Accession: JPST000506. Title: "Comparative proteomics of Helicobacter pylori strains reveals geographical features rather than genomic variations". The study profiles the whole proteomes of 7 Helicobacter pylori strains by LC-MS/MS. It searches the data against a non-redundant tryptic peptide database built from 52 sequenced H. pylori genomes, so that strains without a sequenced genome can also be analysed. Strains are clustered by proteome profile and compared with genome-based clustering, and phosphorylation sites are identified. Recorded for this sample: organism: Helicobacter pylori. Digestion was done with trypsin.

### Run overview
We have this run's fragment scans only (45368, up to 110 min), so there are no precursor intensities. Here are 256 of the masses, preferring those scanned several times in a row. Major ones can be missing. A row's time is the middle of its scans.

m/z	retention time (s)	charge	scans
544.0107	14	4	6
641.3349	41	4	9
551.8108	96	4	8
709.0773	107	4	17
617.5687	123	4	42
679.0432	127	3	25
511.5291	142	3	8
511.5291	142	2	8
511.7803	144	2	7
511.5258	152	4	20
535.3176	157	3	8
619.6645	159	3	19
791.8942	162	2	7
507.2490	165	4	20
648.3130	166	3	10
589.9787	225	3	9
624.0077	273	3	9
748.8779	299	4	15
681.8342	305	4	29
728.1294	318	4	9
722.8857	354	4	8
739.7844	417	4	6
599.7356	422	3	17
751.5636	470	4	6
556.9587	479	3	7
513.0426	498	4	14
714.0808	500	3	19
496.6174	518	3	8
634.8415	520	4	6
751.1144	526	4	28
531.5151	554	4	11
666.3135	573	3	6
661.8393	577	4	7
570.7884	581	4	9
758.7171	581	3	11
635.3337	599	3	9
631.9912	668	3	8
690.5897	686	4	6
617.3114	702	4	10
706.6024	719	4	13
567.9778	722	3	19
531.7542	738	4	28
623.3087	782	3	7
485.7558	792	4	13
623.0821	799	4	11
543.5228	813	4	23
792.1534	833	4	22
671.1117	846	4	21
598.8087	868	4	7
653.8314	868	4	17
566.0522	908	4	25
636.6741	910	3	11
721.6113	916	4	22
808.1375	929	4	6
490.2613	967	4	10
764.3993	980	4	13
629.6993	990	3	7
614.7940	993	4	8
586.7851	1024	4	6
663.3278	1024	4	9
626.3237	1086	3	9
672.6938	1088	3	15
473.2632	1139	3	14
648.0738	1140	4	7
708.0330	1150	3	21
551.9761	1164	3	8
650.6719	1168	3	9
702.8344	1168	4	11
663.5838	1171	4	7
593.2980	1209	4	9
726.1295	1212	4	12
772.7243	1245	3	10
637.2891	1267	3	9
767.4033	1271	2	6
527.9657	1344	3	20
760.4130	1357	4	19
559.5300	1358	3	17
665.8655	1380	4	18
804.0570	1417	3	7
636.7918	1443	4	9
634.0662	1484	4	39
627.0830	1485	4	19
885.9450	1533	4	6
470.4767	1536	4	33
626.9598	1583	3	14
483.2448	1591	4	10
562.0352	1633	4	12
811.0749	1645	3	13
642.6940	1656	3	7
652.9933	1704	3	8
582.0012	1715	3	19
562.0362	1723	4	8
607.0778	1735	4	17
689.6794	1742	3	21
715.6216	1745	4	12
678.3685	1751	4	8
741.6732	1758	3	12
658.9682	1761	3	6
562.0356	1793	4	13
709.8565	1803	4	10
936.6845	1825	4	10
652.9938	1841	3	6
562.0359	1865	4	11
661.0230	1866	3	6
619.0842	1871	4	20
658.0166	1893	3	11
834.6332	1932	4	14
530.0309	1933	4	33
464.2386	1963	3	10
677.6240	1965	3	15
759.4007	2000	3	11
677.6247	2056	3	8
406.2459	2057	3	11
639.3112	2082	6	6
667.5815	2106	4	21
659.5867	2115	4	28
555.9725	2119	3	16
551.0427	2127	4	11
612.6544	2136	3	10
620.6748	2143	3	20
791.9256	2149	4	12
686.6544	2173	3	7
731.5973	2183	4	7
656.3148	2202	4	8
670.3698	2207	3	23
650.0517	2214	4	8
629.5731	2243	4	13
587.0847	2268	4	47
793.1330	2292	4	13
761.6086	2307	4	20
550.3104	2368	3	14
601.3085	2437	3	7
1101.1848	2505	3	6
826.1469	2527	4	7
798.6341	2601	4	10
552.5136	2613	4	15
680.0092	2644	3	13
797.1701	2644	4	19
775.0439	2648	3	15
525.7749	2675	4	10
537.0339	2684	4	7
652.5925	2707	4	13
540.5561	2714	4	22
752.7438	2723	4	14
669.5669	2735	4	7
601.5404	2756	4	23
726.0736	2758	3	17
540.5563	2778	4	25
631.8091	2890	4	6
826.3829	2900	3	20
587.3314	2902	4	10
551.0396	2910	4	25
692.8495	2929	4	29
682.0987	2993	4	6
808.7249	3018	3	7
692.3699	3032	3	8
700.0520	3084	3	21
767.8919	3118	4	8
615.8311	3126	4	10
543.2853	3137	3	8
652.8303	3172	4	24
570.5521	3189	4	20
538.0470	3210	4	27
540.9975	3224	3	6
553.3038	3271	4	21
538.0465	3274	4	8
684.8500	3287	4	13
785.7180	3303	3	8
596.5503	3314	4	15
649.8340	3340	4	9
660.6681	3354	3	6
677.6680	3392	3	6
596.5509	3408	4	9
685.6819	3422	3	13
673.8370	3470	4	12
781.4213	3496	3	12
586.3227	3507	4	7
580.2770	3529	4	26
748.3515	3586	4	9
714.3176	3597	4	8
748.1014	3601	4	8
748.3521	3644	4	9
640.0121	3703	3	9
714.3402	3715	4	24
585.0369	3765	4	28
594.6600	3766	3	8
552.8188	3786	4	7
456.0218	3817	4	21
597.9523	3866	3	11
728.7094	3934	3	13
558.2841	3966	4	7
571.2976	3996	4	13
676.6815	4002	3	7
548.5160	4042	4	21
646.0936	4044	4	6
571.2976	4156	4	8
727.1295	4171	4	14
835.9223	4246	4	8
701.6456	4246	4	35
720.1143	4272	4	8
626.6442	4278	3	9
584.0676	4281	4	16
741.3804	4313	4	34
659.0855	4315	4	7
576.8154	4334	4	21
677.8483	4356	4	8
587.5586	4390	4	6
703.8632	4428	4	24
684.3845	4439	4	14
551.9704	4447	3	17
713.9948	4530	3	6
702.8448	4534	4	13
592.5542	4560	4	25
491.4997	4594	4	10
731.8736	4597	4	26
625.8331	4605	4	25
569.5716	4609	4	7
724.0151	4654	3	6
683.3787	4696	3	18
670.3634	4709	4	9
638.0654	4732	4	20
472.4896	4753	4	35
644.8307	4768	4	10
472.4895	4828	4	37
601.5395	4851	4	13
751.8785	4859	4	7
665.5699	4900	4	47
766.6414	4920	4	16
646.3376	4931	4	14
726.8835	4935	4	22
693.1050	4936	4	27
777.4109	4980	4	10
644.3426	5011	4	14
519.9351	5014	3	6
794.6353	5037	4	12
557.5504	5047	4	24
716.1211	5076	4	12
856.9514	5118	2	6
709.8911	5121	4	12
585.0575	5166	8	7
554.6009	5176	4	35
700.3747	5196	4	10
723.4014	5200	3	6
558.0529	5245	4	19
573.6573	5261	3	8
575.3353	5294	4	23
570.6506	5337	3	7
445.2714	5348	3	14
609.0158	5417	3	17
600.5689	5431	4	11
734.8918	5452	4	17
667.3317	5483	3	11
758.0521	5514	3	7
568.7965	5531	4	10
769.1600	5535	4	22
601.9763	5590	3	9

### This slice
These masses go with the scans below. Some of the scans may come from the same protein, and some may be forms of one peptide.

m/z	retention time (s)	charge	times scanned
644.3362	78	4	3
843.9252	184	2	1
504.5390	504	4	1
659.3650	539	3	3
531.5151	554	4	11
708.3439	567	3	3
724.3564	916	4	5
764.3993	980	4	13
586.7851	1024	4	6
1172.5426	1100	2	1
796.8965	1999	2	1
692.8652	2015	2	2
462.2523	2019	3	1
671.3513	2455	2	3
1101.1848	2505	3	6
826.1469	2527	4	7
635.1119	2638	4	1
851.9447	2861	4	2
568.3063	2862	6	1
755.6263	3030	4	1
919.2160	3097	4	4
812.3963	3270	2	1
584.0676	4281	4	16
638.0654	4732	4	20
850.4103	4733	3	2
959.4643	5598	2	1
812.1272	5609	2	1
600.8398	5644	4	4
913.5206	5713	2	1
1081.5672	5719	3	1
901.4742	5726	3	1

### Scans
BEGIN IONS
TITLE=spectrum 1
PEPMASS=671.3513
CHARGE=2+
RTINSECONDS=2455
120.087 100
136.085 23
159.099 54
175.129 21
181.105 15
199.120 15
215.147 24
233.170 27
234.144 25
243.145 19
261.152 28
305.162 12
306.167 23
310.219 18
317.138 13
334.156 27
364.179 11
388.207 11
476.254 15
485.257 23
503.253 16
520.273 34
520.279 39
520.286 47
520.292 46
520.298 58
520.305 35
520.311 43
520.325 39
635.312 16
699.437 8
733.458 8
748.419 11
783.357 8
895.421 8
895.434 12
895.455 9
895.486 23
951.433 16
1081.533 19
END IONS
Top hit: LFWFIDPTFR
P(correct): 99%
Source protein: Outer membrane beta-barrel protein HofG (EC547_06850, A0AB37UY95)
Fragment ions:
520.286 y4
635.312 y5
895.455 y7
1081.533 y8
261.152 b2
305.162 y2-17
503.253 y4-17
243.145 b2-18
233.170 a2

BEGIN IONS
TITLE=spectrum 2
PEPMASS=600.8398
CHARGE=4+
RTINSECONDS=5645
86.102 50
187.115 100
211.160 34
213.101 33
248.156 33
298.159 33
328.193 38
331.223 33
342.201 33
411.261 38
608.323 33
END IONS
Top hit: DVLLLDVTPLSLGIETLGGVM(+15.99)TK
P(correct): 60%
Source protein: Chaperone protein DnaK (dnaK, P55994), if the peptide is right
Fragment ions:
248.156 y2
608.323 y6
328.193 b3
342.201 LLD internal
411.261 VTPL internal

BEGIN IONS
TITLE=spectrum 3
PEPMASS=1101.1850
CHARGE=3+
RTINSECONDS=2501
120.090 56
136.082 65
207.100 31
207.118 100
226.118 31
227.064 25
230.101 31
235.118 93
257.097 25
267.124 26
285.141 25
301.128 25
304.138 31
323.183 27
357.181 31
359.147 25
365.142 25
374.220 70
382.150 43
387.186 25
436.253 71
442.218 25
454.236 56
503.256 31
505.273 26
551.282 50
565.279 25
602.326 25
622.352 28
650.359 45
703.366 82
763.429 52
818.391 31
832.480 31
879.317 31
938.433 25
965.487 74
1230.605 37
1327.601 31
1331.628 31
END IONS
Top hit: SFVPPQLDVLSYGGAEYFTQHFDTVEAGAR
P(correct): 90%
Source protein: TonB-dependent receptor family protein (F7218_02790, A0A7K1NZE2)
Fragment ions:
374.220 y4
503.256 y5
602.326 y6
703.366 y7
818.391 y8
965.487 y9
1230.605 y11
1331.628 y12
357.181 y4-17
207.118 a2
365.142 SYGG internal
436.253 PPQL internal
454.236 PQLD internal
551.282 PPQLD internal
650.359 PPQLDV internal

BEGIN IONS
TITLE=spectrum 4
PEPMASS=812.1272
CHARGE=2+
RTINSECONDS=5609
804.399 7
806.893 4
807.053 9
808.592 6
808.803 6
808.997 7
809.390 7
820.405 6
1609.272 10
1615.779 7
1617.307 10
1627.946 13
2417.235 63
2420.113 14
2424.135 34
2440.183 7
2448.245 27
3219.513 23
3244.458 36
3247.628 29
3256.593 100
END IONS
Top hit: none found

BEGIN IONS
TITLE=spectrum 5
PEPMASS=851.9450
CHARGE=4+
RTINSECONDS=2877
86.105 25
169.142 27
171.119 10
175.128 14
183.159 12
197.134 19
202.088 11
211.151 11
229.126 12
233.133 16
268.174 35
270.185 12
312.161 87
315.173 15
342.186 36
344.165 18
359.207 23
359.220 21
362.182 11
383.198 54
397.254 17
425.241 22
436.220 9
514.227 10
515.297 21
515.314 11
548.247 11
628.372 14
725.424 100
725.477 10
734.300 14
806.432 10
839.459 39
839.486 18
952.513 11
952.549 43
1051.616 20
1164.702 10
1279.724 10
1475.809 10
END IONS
Top hit: GIVSNIVPVADMPYTADGEPVDIVLNPLGVPSR
P(correct): 90%
Source protein: Bifunctional DNA-directed RNA polymerase subunit beta-beta' (rpoBC, O25806)
Fragment ions:
359.207 y3
515.297 y5
628.372 y6
725.424 y7
839.486 y8
952.549 y9
1051.616 y10
1164.702 y11
1279.724 y12
1475.809 y14
171.119 b2
270.185 b3
342.186 y3-17
425.241 PVDI internal
514.227 PVADM internal

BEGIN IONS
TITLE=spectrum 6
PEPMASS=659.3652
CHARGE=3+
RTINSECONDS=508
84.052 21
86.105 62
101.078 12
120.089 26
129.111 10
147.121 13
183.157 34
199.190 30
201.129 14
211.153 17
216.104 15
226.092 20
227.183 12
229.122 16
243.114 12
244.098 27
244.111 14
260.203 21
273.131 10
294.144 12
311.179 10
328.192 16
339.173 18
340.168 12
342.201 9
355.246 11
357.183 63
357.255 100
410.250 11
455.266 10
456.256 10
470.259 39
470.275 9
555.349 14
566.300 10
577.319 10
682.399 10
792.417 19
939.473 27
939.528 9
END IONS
Top hit: IIQDLVQNIFTNGYPLK
P(correct): 99%
Source protein: a variant or close relative of 5'-nucleotidase SurE (surE, A0AB37UYU7)
Fragment ions:
260.203 y2
357.255 y3
577.319 y5
792.417 y7
939.473 y8
227.183 b2
355.246 b3
470.259 b4
682.399 b6
566.300 b5-17
455.266 LVQN internal

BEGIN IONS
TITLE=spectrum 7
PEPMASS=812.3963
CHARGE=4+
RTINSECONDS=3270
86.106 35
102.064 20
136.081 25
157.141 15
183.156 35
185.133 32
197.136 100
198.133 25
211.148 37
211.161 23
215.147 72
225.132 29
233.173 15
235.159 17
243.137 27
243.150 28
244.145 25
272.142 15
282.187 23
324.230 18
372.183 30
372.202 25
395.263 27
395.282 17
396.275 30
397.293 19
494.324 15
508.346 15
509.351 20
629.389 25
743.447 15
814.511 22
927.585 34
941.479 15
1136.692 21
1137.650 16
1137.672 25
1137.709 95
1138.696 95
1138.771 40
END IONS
Top hit: no peptide assigned

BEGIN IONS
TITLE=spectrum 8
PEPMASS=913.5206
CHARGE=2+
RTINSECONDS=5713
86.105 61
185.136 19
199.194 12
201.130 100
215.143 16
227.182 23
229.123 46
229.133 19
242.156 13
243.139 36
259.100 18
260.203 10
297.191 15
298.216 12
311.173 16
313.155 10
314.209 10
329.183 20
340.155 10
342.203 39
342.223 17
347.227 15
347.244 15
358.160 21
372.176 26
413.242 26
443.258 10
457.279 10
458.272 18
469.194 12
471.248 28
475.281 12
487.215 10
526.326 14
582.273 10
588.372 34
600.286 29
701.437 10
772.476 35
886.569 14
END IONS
Top hit: DLLEEIDLIALLQSLK
P(correct): 99%
Source protein: a variant or close relative of Bifunctional DNA-directed RNA polymerase subunit beta-beta' (rpoBC, O25806)
Fragment ions:
260.203 y2
347.227 y3
475.281 y4
588.372 y5
701.437 y6
772.476 y7
229.123 b2
342.203 b3
471.248 b4
600.286 b5
457.279 y4-18
458.272 y4-17
582.273 b5-18
201.130 a2
314.209 a3
298.216 LIA internal
311.173 LQS-18 internal
329.183 LQS internal
340.155 EID-18 internal
358.160 EID internal
372.176 LEE internal
413.242 DLIA internal

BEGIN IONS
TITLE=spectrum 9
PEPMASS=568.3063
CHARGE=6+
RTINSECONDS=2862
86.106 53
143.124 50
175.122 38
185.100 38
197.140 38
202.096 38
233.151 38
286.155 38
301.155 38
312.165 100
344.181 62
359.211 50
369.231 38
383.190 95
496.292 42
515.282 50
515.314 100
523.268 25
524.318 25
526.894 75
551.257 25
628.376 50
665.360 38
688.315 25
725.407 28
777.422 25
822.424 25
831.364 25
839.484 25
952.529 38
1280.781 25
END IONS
The same neutral mass as scan 5, in a different charge state and at about the same time. Recurring here: that scan's y3, y6, y7, y8 and y9.
Top hit: GIVSNIVPVADMPYTADGEPVDIVLNPLGVPSR
P(correct): 60%
Source protein: Bifunctional DNA-directed RNA polymerase subunit beta-beta' (rpoBC, O25806), if the peptide is right
Fragment ions:
175.122 y1
359.211 y3
515.282 y5
628.376 y6
725.407 y7
839.484 y8
952.529 y9
822.424 y8-17
301.155 VSN internal
383.190 PVAD internal

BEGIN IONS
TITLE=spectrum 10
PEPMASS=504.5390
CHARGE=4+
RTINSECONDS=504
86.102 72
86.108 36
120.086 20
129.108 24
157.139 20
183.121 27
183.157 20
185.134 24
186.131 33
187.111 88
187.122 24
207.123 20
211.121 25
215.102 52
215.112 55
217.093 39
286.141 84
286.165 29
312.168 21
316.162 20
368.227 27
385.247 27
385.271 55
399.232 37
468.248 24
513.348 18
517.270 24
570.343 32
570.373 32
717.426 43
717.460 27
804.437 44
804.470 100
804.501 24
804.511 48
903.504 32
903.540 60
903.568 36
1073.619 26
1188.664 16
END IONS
Top hit: DVAILSEVDGIVSFGKPIR
P(correct): 99%
Source protein: Bifunctional DNA-directed RNA polymerase subunit beta-beta' (rpoBC, O25806)
Fragment ions:
385.247 y3
513.348 y4
570.373 y5
717.426 y6
804.470 y7
903.540 y8
1073.619 y10
1188.664 y11
215.102 b2
286.141 b3
399.232 b4
368.227 y3-17
187.111 a2

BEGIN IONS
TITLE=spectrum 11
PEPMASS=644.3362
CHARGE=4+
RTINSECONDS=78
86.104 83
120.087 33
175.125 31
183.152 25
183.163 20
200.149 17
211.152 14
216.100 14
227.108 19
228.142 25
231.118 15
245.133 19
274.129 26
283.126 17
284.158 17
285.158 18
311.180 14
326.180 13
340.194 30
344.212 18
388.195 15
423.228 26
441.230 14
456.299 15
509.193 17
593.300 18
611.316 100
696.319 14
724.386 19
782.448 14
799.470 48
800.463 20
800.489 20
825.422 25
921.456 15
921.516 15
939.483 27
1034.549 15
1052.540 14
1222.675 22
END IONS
Top hit: IC(+57.02)PIETPEGQNIGLINTLSTFTR
P(correct): 45%
Not ruled out: IC(+57.02)PIETPEGQNIGLLNTLSTFTR (confidence 45%)
I/L variants: identical fragment masses.
Source protein: Bifunctional DNA-directed RNA polymerase subunit beta-beta' (rpoBC, O25806)
Fragment ions under the best match:
175.125 y1
423.228 y3
611.316 y5
724.386 y6
825.422 y7
939.483 y8
1052.540 y9
1222.675 y11
274.129 b2
593.300 y5-18
921.456 y8-18
1034.549 y9-18
696.319 b6-18
285.158 NIG internal
441.230 PIET internal

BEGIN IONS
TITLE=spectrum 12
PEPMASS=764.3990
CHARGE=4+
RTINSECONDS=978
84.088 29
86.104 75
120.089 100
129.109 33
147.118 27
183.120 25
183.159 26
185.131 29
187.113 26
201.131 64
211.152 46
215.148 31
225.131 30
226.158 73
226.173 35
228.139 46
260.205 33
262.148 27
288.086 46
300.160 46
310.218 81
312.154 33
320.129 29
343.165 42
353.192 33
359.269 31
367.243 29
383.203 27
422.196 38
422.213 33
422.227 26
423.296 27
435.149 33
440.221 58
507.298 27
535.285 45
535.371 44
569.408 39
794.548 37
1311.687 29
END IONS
Top hit: ELQSLALDIN(+0.98)IFGDDVDEDGVPKPIVIK at M+1
P(correct): 25%
Not ruled out: ELQSLALDINIFGDDVDEDGVPKPIVIK at M+2 (confidence 20%); ELQSLVLDINIFGDDVDEDGAPKPIVIK at M+2 (confidence 10%)
Source protein: a variant or close relative of Bifunctional DNA-directed RNA polymerase subunit beta-beta' (rpoBC, O25806), if the peptide is right
Fragment ions under the best match:
147.118 y1
260.205 y2
359.269 y3
569.408 y5
794.548 y7
225.131 b2-18
353.192 b3-18
440.221 b4-18
215.148 a2

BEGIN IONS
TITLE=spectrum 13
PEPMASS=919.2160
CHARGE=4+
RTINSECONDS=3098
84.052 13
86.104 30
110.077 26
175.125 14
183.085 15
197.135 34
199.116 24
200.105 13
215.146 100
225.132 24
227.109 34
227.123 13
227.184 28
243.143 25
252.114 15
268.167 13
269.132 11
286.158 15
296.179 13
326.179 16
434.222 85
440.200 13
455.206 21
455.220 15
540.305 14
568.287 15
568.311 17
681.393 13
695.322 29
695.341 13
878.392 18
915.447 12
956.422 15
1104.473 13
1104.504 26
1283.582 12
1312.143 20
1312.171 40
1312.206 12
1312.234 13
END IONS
Top hit: ELAQGITSNHPEVELIILLVDERPEEVTDMQR
P(correct): 90%
Source protein: Transcription termination factor Rho (rho, P56466)
Fragment ions:
175.125 y1
434.222 y3
878.392 y7
1104.504 y9
695.322 y11(2+)
915.447 y15(2+)
1312.171 y22(2+)
243.143 b2
286.158 y2-17
225.132 b2-18
215.146 a2
200.105 AQ internal
252.114 NH internal
455.220 PEVE internal

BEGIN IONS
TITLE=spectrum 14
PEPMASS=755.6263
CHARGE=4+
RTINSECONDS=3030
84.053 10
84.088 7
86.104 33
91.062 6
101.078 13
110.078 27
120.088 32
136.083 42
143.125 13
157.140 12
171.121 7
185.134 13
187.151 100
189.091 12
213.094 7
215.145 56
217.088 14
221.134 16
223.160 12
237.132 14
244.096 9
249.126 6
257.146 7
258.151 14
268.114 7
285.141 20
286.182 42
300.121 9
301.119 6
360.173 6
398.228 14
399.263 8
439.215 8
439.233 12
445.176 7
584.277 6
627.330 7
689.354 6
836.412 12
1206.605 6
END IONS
Top hit: unassigned

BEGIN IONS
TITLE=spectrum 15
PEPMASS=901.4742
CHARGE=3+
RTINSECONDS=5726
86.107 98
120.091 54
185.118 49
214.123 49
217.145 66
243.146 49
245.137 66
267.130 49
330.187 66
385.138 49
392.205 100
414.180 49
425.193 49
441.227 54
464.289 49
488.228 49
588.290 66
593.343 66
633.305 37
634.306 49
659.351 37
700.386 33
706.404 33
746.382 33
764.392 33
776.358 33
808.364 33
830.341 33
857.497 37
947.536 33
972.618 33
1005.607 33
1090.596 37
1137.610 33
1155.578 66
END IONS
Top hit: VNPFFITSALVNMIGGFTSIEFGIK
P(correct): 90%
Source protein: 3-oxoacyl-[acyl-carrier-protein] synthase 2 (EC547_02795, A0AB37UZL3)
Fragment ions:
464.289 y4
593.343 y5
706.404 y6
1155.578 y11
700.386 y13(2+)
214.123 b2
1090.596 b10
1137.610 y11-18
441.227 b4-17
588.290 b5-17
392.205 PFF internal

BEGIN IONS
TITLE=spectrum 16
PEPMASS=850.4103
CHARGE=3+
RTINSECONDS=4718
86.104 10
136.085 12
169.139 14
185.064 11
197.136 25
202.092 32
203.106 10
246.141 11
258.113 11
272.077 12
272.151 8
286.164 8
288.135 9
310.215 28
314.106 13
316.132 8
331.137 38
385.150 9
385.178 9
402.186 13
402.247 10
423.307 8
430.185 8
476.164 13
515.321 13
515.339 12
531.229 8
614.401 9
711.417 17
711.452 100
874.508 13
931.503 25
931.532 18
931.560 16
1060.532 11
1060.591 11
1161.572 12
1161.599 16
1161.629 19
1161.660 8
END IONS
Top hit: SNEVWEC(+57.02)LQEITEGYPVLLNR
P(correct): 99%
Source protein: Bifunctional DNA-directed RNA polymerase subunit beta-beta' (rpoBC, O25806)
Fragment ions:
402.247 y3
515.321 y4
614.401 y5
711.452 y6
874.508 y7
931.532 y8
1060.591 y9
1161.629 y10
1060.532 y17(2+)
331.137 b3
430.185 b4
314.106 b3-17
258.113 QE internal
288.135 WE-28 internal
310.215 PVL internal
316.132 WE internal
402.186 C(+57.02)LQ internal
476.164 WEC(+57.02) internal
531.229 EC(+57.02)LQ internal

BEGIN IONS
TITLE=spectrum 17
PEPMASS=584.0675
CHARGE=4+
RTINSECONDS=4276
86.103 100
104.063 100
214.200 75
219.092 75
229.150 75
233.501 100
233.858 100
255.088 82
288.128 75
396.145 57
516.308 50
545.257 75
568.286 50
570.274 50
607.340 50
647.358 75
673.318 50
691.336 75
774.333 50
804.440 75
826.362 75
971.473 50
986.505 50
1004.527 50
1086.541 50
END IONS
Top hit: KLGSMSSLISMIPGLGNMANALK
P(correct): 90%
Source protein: a variant or close relative of Signal recognition particle protein (ffh, P56005)
Fragment ions:
516.308 y5
647.358 y6
691.336 b7
804.440 b8
1004.527 b10
568.286 b11(2+)
971.473 y10-17
673.318 b7-18
986.505 b10-18

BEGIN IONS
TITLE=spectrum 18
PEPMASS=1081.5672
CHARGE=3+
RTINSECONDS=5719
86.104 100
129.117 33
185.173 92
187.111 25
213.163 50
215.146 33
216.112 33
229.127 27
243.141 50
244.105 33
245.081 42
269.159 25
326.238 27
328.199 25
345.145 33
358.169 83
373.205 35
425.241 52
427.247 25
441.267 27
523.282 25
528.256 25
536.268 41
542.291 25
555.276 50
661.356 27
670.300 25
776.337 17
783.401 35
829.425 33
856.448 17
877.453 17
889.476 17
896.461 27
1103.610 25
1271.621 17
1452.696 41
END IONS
Top hit: VLLEDVIDPITNEILLYADTLIDEEGAKK
P(correct): 90%
Source protein: Bifunctional DNA-directed RNA polymerase subunit beta-beta' (rpoBC, O25806)
Fragment ions:
661.356 y6
889.476 y8
1103.610 y10
1452.696 y13
783.401 y14(2+)
896.461 y16(2+)
213.163 b2
326.238 b3
1271.621 y12-18
345.145 TNE internal
425.241 VIDP internal
555.276 PITNE internal

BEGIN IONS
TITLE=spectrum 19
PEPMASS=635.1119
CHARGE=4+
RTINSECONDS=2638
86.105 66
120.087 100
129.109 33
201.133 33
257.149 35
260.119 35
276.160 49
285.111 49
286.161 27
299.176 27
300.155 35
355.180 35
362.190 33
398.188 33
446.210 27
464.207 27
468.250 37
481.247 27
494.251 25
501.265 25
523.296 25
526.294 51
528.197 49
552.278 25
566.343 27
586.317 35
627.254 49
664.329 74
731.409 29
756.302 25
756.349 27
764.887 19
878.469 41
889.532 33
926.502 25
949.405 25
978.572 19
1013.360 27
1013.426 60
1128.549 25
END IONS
Top hit: none found

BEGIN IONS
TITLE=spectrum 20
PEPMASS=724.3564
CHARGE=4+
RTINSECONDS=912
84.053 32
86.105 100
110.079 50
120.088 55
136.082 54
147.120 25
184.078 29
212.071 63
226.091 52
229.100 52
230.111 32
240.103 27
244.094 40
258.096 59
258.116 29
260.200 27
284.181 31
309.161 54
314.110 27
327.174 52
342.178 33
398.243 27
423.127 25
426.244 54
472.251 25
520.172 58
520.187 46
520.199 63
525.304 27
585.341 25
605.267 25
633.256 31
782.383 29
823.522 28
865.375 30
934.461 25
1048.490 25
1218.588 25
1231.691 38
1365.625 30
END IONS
Top hit: ENIPTQVVSAPC(+57.02)FDLLVEQDESYLK
P(correct): 60%
Source protein: Transketolase (tkt, A0ABD7CB53), if the peptide is right
Fragment ions:
260.200 y2
244.094 b2
782.383 b7
865.375 y7-17
1048.490 y18-17(2+)
226.091 b2-18
Further peaks fit a co-eluting peptide: NNLYGMIFGLNSFDITSHK, charge 3, m/z 724.36; its peaks: b3 342.178, y4 472.251, y5 585.341, y8 934.461

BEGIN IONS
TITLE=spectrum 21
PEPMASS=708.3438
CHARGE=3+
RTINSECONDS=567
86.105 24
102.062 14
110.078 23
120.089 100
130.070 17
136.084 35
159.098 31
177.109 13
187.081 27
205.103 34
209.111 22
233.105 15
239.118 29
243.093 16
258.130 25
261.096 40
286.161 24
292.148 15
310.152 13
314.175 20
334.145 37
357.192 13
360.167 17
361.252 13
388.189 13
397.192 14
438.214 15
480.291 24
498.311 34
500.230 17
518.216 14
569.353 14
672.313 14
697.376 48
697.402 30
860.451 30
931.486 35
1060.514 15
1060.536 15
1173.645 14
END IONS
Top hit: FGEMEVWALEAYGAAHTLK
P(correct): 99%
Source protein: Bifunctional DNA-directed RNA polymerase subunit beta-beta' (rpoBC, O25806)
Fragment ions:
361.252 y3
498.311 y4
569.353 y5
697.402 y7
860.451 y8
931.486 y9
1060.536 y10
1173.645 y11
205.103 b2
334.145 b3
480.291 y4-18
187.081 b2-18
177.109 a2
292.148 AHT-18 internal
310.152 AHT internal
314.175 ALE internal
357.192 VWA internal
360.167 MEV internal

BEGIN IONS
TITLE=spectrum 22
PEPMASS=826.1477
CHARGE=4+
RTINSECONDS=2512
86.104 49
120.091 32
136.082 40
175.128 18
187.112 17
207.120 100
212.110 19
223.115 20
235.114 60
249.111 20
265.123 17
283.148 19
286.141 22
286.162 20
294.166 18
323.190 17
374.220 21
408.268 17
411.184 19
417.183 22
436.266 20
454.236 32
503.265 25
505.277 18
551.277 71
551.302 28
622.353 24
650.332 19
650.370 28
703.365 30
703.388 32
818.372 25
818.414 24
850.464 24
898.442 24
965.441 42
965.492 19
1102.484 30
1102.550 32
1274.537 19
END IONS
The same neutral mass as scan 3, at another charge and at about the same time. Shared peaks include that scan's y4, y5 and y9.
Top hit: SFVPPQLDVLSYGGAEYFTQHFDTVEAGAR
P(correct): 60%
Source protein: TonB-dependent receptor family protein (F7218_02790, A0A7K1NZE2), if the peptide is right
Fragment ions:
374.220 y4
503.265 y5
703.388 y7
818.414 y8
965.492 y9
1102.550 y10
235.114 b2
286.162 y3-17
207.120 a2
436.266 PPQL internal
454.236 PQLD internal
650.370 PPQLDV internal

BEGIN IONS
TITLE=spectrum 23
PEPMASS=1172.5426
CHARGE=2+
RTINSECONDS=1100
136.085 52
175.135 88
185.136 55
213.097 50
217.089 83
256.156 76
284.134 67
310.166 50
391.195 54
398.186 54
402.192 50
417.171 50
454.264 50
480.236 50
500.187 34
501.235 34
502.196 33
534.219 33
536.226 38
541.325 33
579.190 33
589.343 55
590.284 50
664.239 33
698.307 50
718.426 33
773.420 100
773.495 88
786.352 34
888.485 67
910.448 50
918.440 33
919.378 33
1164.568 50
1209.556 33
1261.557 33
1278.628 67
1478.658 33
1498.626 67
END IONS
Top hit: VAFMPWNGYNFEDAIVVSER
P(correct): 90%
Source protein: a variant or close relative of Bifunctional DNA-directed RNA polymerase subunit beta-beta' (rpoBC, O25806)
Fragment ions:
391.195 y3
589.343 y5
888.485 y8
1164.568 y10
1278.628 y11
1261.557 y11-17

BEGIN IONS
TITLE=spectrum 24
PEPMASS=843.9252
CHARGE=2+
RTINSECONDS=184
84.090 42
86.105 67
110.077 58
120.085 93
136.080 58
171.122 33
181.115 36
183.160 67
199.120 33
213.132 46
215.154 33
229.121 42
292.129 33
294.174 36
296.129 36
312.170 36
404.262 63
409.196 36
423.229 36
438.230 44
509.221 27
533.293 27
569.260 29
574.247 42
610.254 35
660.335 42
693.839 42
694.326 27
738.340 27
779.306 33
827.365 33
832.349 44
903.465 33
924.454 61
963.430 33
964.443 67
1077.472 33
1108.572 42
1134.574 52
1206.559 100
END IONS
Top hit: no confident match

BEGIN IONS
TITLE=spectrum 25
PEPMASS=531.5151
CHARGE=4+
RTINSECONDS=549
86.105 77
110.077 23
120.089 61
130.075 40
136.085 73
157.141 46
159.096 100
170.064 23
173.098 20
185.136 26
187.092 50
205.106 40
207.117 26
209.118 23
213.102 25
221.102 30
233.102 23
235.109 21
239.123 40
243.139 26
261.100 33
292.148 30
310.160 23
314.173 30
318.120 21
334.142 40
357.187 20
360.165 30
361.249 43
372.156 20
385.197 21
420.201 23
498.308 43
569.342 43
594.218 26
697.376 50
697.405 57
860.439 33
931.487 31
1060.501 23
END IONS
The same neutral mass as scan 21, in a different charge state and at about the same time. Recurring here: that scan's b3, y3, y4, y5, y7, y8 and y9.
Top hit: FGEMEVWALEAYGAAHTLK
P(correct): 99%
Source protein: Bifunctional DNA-directed RNA polymerase subunit beta-beta' (rpoBC, O25806)
Fragment ions:
361.249 y3
498.308 y4
569.342 y5
697.405 y7
860.439 y8
931.487 y9
1060.501 y10
334.142 b3
594.218 b5
187.092 b2-18
314.173 ALE internal
357.187 VWA internal
360.165 MEV internal

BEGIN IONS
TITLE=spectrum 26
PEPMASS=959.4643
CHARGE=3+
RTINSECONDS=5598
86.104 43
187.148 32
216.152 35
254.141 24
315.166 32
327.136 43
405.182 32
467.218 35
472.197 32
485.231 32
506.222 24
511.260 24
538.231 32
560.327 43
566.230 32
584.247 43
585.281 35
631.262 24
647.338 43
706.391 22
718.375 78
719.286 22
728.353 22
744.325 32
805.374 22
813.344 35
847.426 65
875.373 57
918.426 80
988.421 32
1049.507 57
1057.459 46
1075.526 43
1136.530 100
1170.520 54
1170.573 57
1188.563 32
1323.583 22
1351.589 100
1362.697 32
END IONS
Top hit: MLDSHYQISIYYIISMAEASSNLAR
P(correct): 99%
Source protein: Glutamyl-tRNA(Gln) amidotransferase subunit A (gatA, P56114)
Fragment ions:
560.327 y5
647.338 y6
718.375 y7
847.426 y8
918.426 y9
1049.507 y10
1136.530 y11
1362.697 y13
584.247 b5
875.373 b7
988.421 b8
1075.526 b9
538.231 b9(2+)
1188.563 b10
1351.589 b11
315.166 y6-18(2+)
566.230 b5-18
1057.459 b9-18
1170.573 b10-18
805.374 b13-18(2+)
327.136 YY internal

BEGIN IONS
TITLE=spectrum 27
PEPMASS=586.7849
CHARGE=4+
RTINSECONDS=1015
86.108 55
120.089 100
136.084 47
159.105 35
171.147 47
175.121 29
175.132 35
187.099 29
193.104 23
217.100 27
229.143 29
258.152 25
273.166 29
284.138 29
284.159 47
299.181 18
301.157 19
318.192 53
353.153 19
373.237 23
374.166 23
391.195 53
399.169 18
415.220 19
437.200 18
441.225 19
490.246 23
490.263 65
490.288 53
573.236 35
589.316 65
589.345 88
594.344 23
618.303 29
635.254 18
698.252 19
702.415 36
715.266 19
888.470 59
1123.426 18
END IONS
Top hit: VAFMPWNGYNFEDAIVVSER
P(correct): 90%
Source protein: a variant or close relative of Bifunctional DNA-directed RNA polymerase subunit beta-beta' (rpoBC, O25806)
Fragment ions:
175.121 y1
391.195 y3
490.263 y4
589.316 y5
702.415 y6
888.470 y8
318.192 b3
374.166 y3-17
187.099 y3-18(2+)
415.220 VVSE internal

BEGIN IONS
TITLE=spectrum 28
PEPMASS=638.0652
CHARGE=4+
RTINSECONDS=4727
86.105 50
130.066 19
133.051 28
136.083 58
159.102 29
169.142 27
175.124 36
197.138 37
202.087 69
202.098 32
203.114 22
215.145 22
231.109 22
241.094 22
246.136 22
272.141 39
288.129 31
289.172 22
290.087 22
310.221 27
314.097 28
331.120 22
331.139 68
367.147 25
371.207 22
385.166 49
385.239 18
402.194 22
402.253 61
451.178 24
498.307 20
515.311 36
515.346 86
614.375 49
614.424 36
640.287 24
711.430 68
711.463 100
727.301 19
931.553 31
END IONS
The same neutral mass as scan 16, at another charge and at about the same time. Shared peaks include scan 16's y3, y6 and y8.
Top hit: SNEVWEC(+57.02)LQEITEGYPVLLNR
P(correct): 90%
Source protein: Bifunctional DNA-directed RNA polymerase subunit beta-beta' (rpoBC, O25806)
Fragment ions:
175.124 y1
289.172 y2
402.253 y3
515.346 y4
614.375 y5
711.463 y6
931.553 y8
202.087 b2
331.120 b3
272.141 y2-17
385.239 y3-17
498.307 y4-17
314.097 b3-17
727.301 b6-18
215.145 IT internal
288.129 TEG internal
290.087 EC(+57.02) internal
310.221 PVL internal
402.194 C(+57.02)LQ internal

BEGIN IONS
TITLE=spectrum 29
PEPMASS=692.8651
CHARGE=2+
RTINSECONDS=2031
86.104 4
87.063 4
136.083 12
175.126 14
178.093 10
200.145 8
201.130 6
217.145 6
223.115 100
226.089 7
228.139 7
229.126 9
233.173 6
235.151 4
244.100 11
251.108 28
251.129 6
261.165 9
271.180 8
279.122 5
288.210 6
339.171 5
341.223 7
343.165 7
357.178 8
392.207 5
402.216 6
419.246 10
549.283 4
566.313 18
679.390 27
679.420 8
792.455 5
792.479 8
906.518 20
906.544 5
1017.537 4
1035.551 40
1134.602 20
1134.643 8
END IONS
Top hit: SYVENILFMLR
P(correct): 99%
Source protein: Citrate synthase (gltA, Q9ZN37)
Fragment ions:
175.126 y1
288.210 y2
419.246 y3
566.313 y4
679.390 y5
792.479 y6
906.518 y7
1035.551 y8
1134.643 y9
251.108 b2
271.180 y2-17
402.216 y3-17
549.283 y4-17
1017.537 y8-18
223.115 a2
228.139 NI internal
261.165 LF internal
279.122 FM internal
339.171 ENI-18 internal
341.223 NIL internal
343.165 VEN internal
357.178 ENI internal
392.207 LFM internal

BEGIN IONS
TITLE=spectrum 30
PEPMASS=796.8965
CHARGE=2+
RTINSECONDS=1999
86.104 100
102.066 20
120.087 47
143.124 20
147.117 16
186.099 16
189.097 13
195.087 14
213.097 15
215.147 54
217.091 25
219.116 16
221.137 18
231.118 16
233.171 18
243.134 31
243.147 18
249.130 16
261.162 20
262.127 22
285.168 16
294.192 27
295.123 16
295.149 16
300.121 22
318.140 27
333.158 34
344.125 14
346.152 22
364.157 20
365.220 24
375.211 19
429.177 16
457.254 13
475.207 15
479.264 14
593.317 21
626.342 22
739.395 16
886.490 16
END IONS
Top hit: IETDTFFLFNAFK
P(correct): 99%
Source protein: Uncharacterized protein (BIZ48_01295, A0A1Q9JBH7)
Fragment ions:
147.117 y1
294.192 y2
365.220 y3
479.264 y4
626.342 y5
739.395 y6
886.490 y7
243.134 b2
215.147 a2
333.158 FNA internal
364.157 DTF internal
375.211 LFN internal

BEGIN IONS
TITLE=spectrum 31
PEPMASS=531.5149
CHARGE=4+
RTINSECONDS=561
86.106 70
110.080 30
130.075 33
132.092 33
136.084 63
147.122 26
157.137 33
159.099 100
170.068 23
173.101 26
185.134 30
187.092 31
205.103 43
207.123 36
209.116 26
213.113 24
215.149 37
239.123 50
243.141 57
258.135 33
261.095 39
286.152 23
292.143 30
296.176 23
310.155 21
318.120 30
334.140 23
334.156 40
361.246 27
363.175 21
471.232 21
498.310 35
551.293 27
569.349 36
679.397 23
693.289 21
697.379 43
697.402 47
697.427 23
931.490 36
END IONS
The same precursor as scan 25 and at about the same time. Recurring here: that scan's b3, y3, y4, y5, y7 and y9.
Top hit: FGEMEVWALEAYGAAHTLK
P(correct): 90%
Source protein: Bifunctional DNA-directed RNA polymerase subunit beta-beta' (rpoBC, O25806)
Fragment ions:
361.246 y3
498.310 y4
569.349 y5
697.402 y7
931.490 y9
205.103 b2
334.140 b3
693.289 b6
679.397 y7-18
187.092 b2-18
292.143 AHT-18 internal
310.155 AHT internal

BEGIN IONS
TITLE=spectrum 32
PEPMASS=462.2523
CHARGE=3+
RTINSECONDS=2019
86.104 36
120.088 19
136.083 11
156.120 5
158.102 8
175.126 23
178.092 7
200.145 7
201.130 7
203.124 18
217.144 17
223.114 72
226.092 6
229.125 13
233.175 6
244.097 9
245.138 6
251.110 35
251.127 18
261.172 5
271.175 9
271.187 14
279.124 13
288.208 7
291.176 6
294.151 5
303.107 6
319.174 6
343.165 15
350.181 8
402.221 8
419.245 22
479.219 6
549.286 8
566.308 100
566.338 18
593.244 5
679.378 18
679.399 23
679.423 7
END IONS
The same neutral mass as scan 29, in a different charge state and at about the same time. The peaks in common include scan 29's b2, y1, y2, y3, y4 and y5.
Top hit: SYVENILFMLR
P(correct): 99%
Source protein: Citrate synthase (gltA, Q9ZN37)
Fragment ions:
175.126 y1
288.208 y2
419.245 y3
566.308 y4
679.399 y5
251.110 b2
350.181 b3
479.219 b4
593.244 b5
271.175 y2-17
402.221 y3-17
549.286 y4-17
223.114 a2
201.130 VE-28 internal
229.125 VE internal
244.097 EN internal
245.138 ML internal
251.127 FM-28 internal
279.124 FM internal
343.165 VEN internal

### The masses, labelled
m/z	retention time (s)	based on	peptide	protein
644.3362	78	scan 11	IC(+57.02)PIETPEGQNIGLINTLSTFTR (I or L uncertain)	rpoBC
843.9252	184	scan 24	unknown	-
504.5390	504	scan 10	DVAILSEVDGIVSFGKPIR	rpoBC
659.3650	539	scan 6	IIQDLVQNIFTNGYPLK	a variant or close relative of surE
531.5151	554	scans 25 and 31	FGEMEVWALEAYGAAHTLK	rpoBC
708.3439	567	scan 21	FGEMEVWALEAYGAAHTLK	rpoBC
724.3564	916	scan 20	ENIPTQVVSAPC(+57.02)FDLLVEQDESYLK (uncertain)	tkt, if the peptide is right
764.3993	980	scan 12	ELQSLALDIN(+0.98)IFGDDVDEDGVPKPIVIK at M+1 (only a guess)	a variant or close relative of rpoBC, if the peptide is right
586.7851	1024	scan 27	VAFMPWNGYNFEDAIVVSER	a variant or close relative of rpoBC
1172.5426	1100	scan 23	VAFMPWNGYNFEDAIVVSER	a variant or close relative of rpoBC
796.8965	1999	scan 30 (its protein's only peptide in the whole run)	IETDTFFLFNAFK	Uncharacterized protein (A0A1Q9JBH7) (rests on one peptide)
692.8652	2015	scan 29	SYVENILFMLR	gltA
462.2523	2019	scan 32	SYVENILFMLR	gltA
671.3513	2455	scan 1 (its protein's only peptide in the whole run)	LFWFIDPTFR	Outer membrane beta-barrel protein HofG (A0AB37UY95) (rests on one peptide)
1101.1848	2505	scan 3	SFVPPQLDVLSYGGAEYFTQHFDTVEAGAR	TonB-dependent receptor family protein (A0A7K1NZE2)
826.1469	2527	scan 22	SFVPPQLDVLSYGGAEYFTQHFDTVEAGAR (uncertain)	TonB-dependent receptor family protein (A0A7K1NZE2), if the peptide is right
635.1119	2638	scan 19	unknown	-
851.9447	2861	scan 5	GIVSNIVPVADMPYTADGEPVDIVLNPLGVPSR	rpoBC
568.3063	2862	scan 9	GIVSNIVPVADMPYTADGEPVDIVLNPLGVPSR (uncertain)	rpoBC, if the peptide is right
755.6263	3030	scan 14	unknown	-
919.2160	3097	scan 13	ELAQGITSNHPEVELIILLVDERPEEVTDMQR	rho
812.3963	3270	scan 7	unknown	-
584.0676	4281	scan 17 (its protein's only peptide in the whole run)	KLGSMSSLISMIPGLGNMANALK	a variant or close relative of ffh (rests on one peptide)
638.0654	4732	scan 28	SNEVWEC(+57.02)LQEITEGYPVLLNR	rpoBC
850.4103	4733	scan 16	SNEVWEC(+57.02)LQEITEGYPVLLNR	rpoBC
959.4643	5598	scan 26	MLDSHYQISIYYIISMAEASSNLAR	gatA
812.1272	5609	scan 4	unknown	-
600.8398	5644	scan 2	DVLLLDVTPLSLGIETLGGVM(+15.99)TK (uncertain)	dnaK, if the peptide is right
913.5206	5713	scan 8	DLLEEIDLIALLQSLK	a variant or close relative of rpoBC
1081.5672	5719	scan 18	VLLEDVIDPITNEILLYADTLIDEEGAKK	rpoBC
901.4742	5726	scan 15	VNPFFITSALVNMIGGFTSIEFGIK	3-oxoacyl-[acyl-carrier-protein] synthase 2 (A0AB37UZL3)

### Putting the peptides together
- Scans 5, 8, 10, 11, 16, 18, 21, 23, 25, 27, 28 and 31: 8 peptides of Bifunctional DNA-directed RNA polymerase subunit beta-beta' (rpoBC, O25806) or of its close relatives. Scans 9 and 12 may belong here too.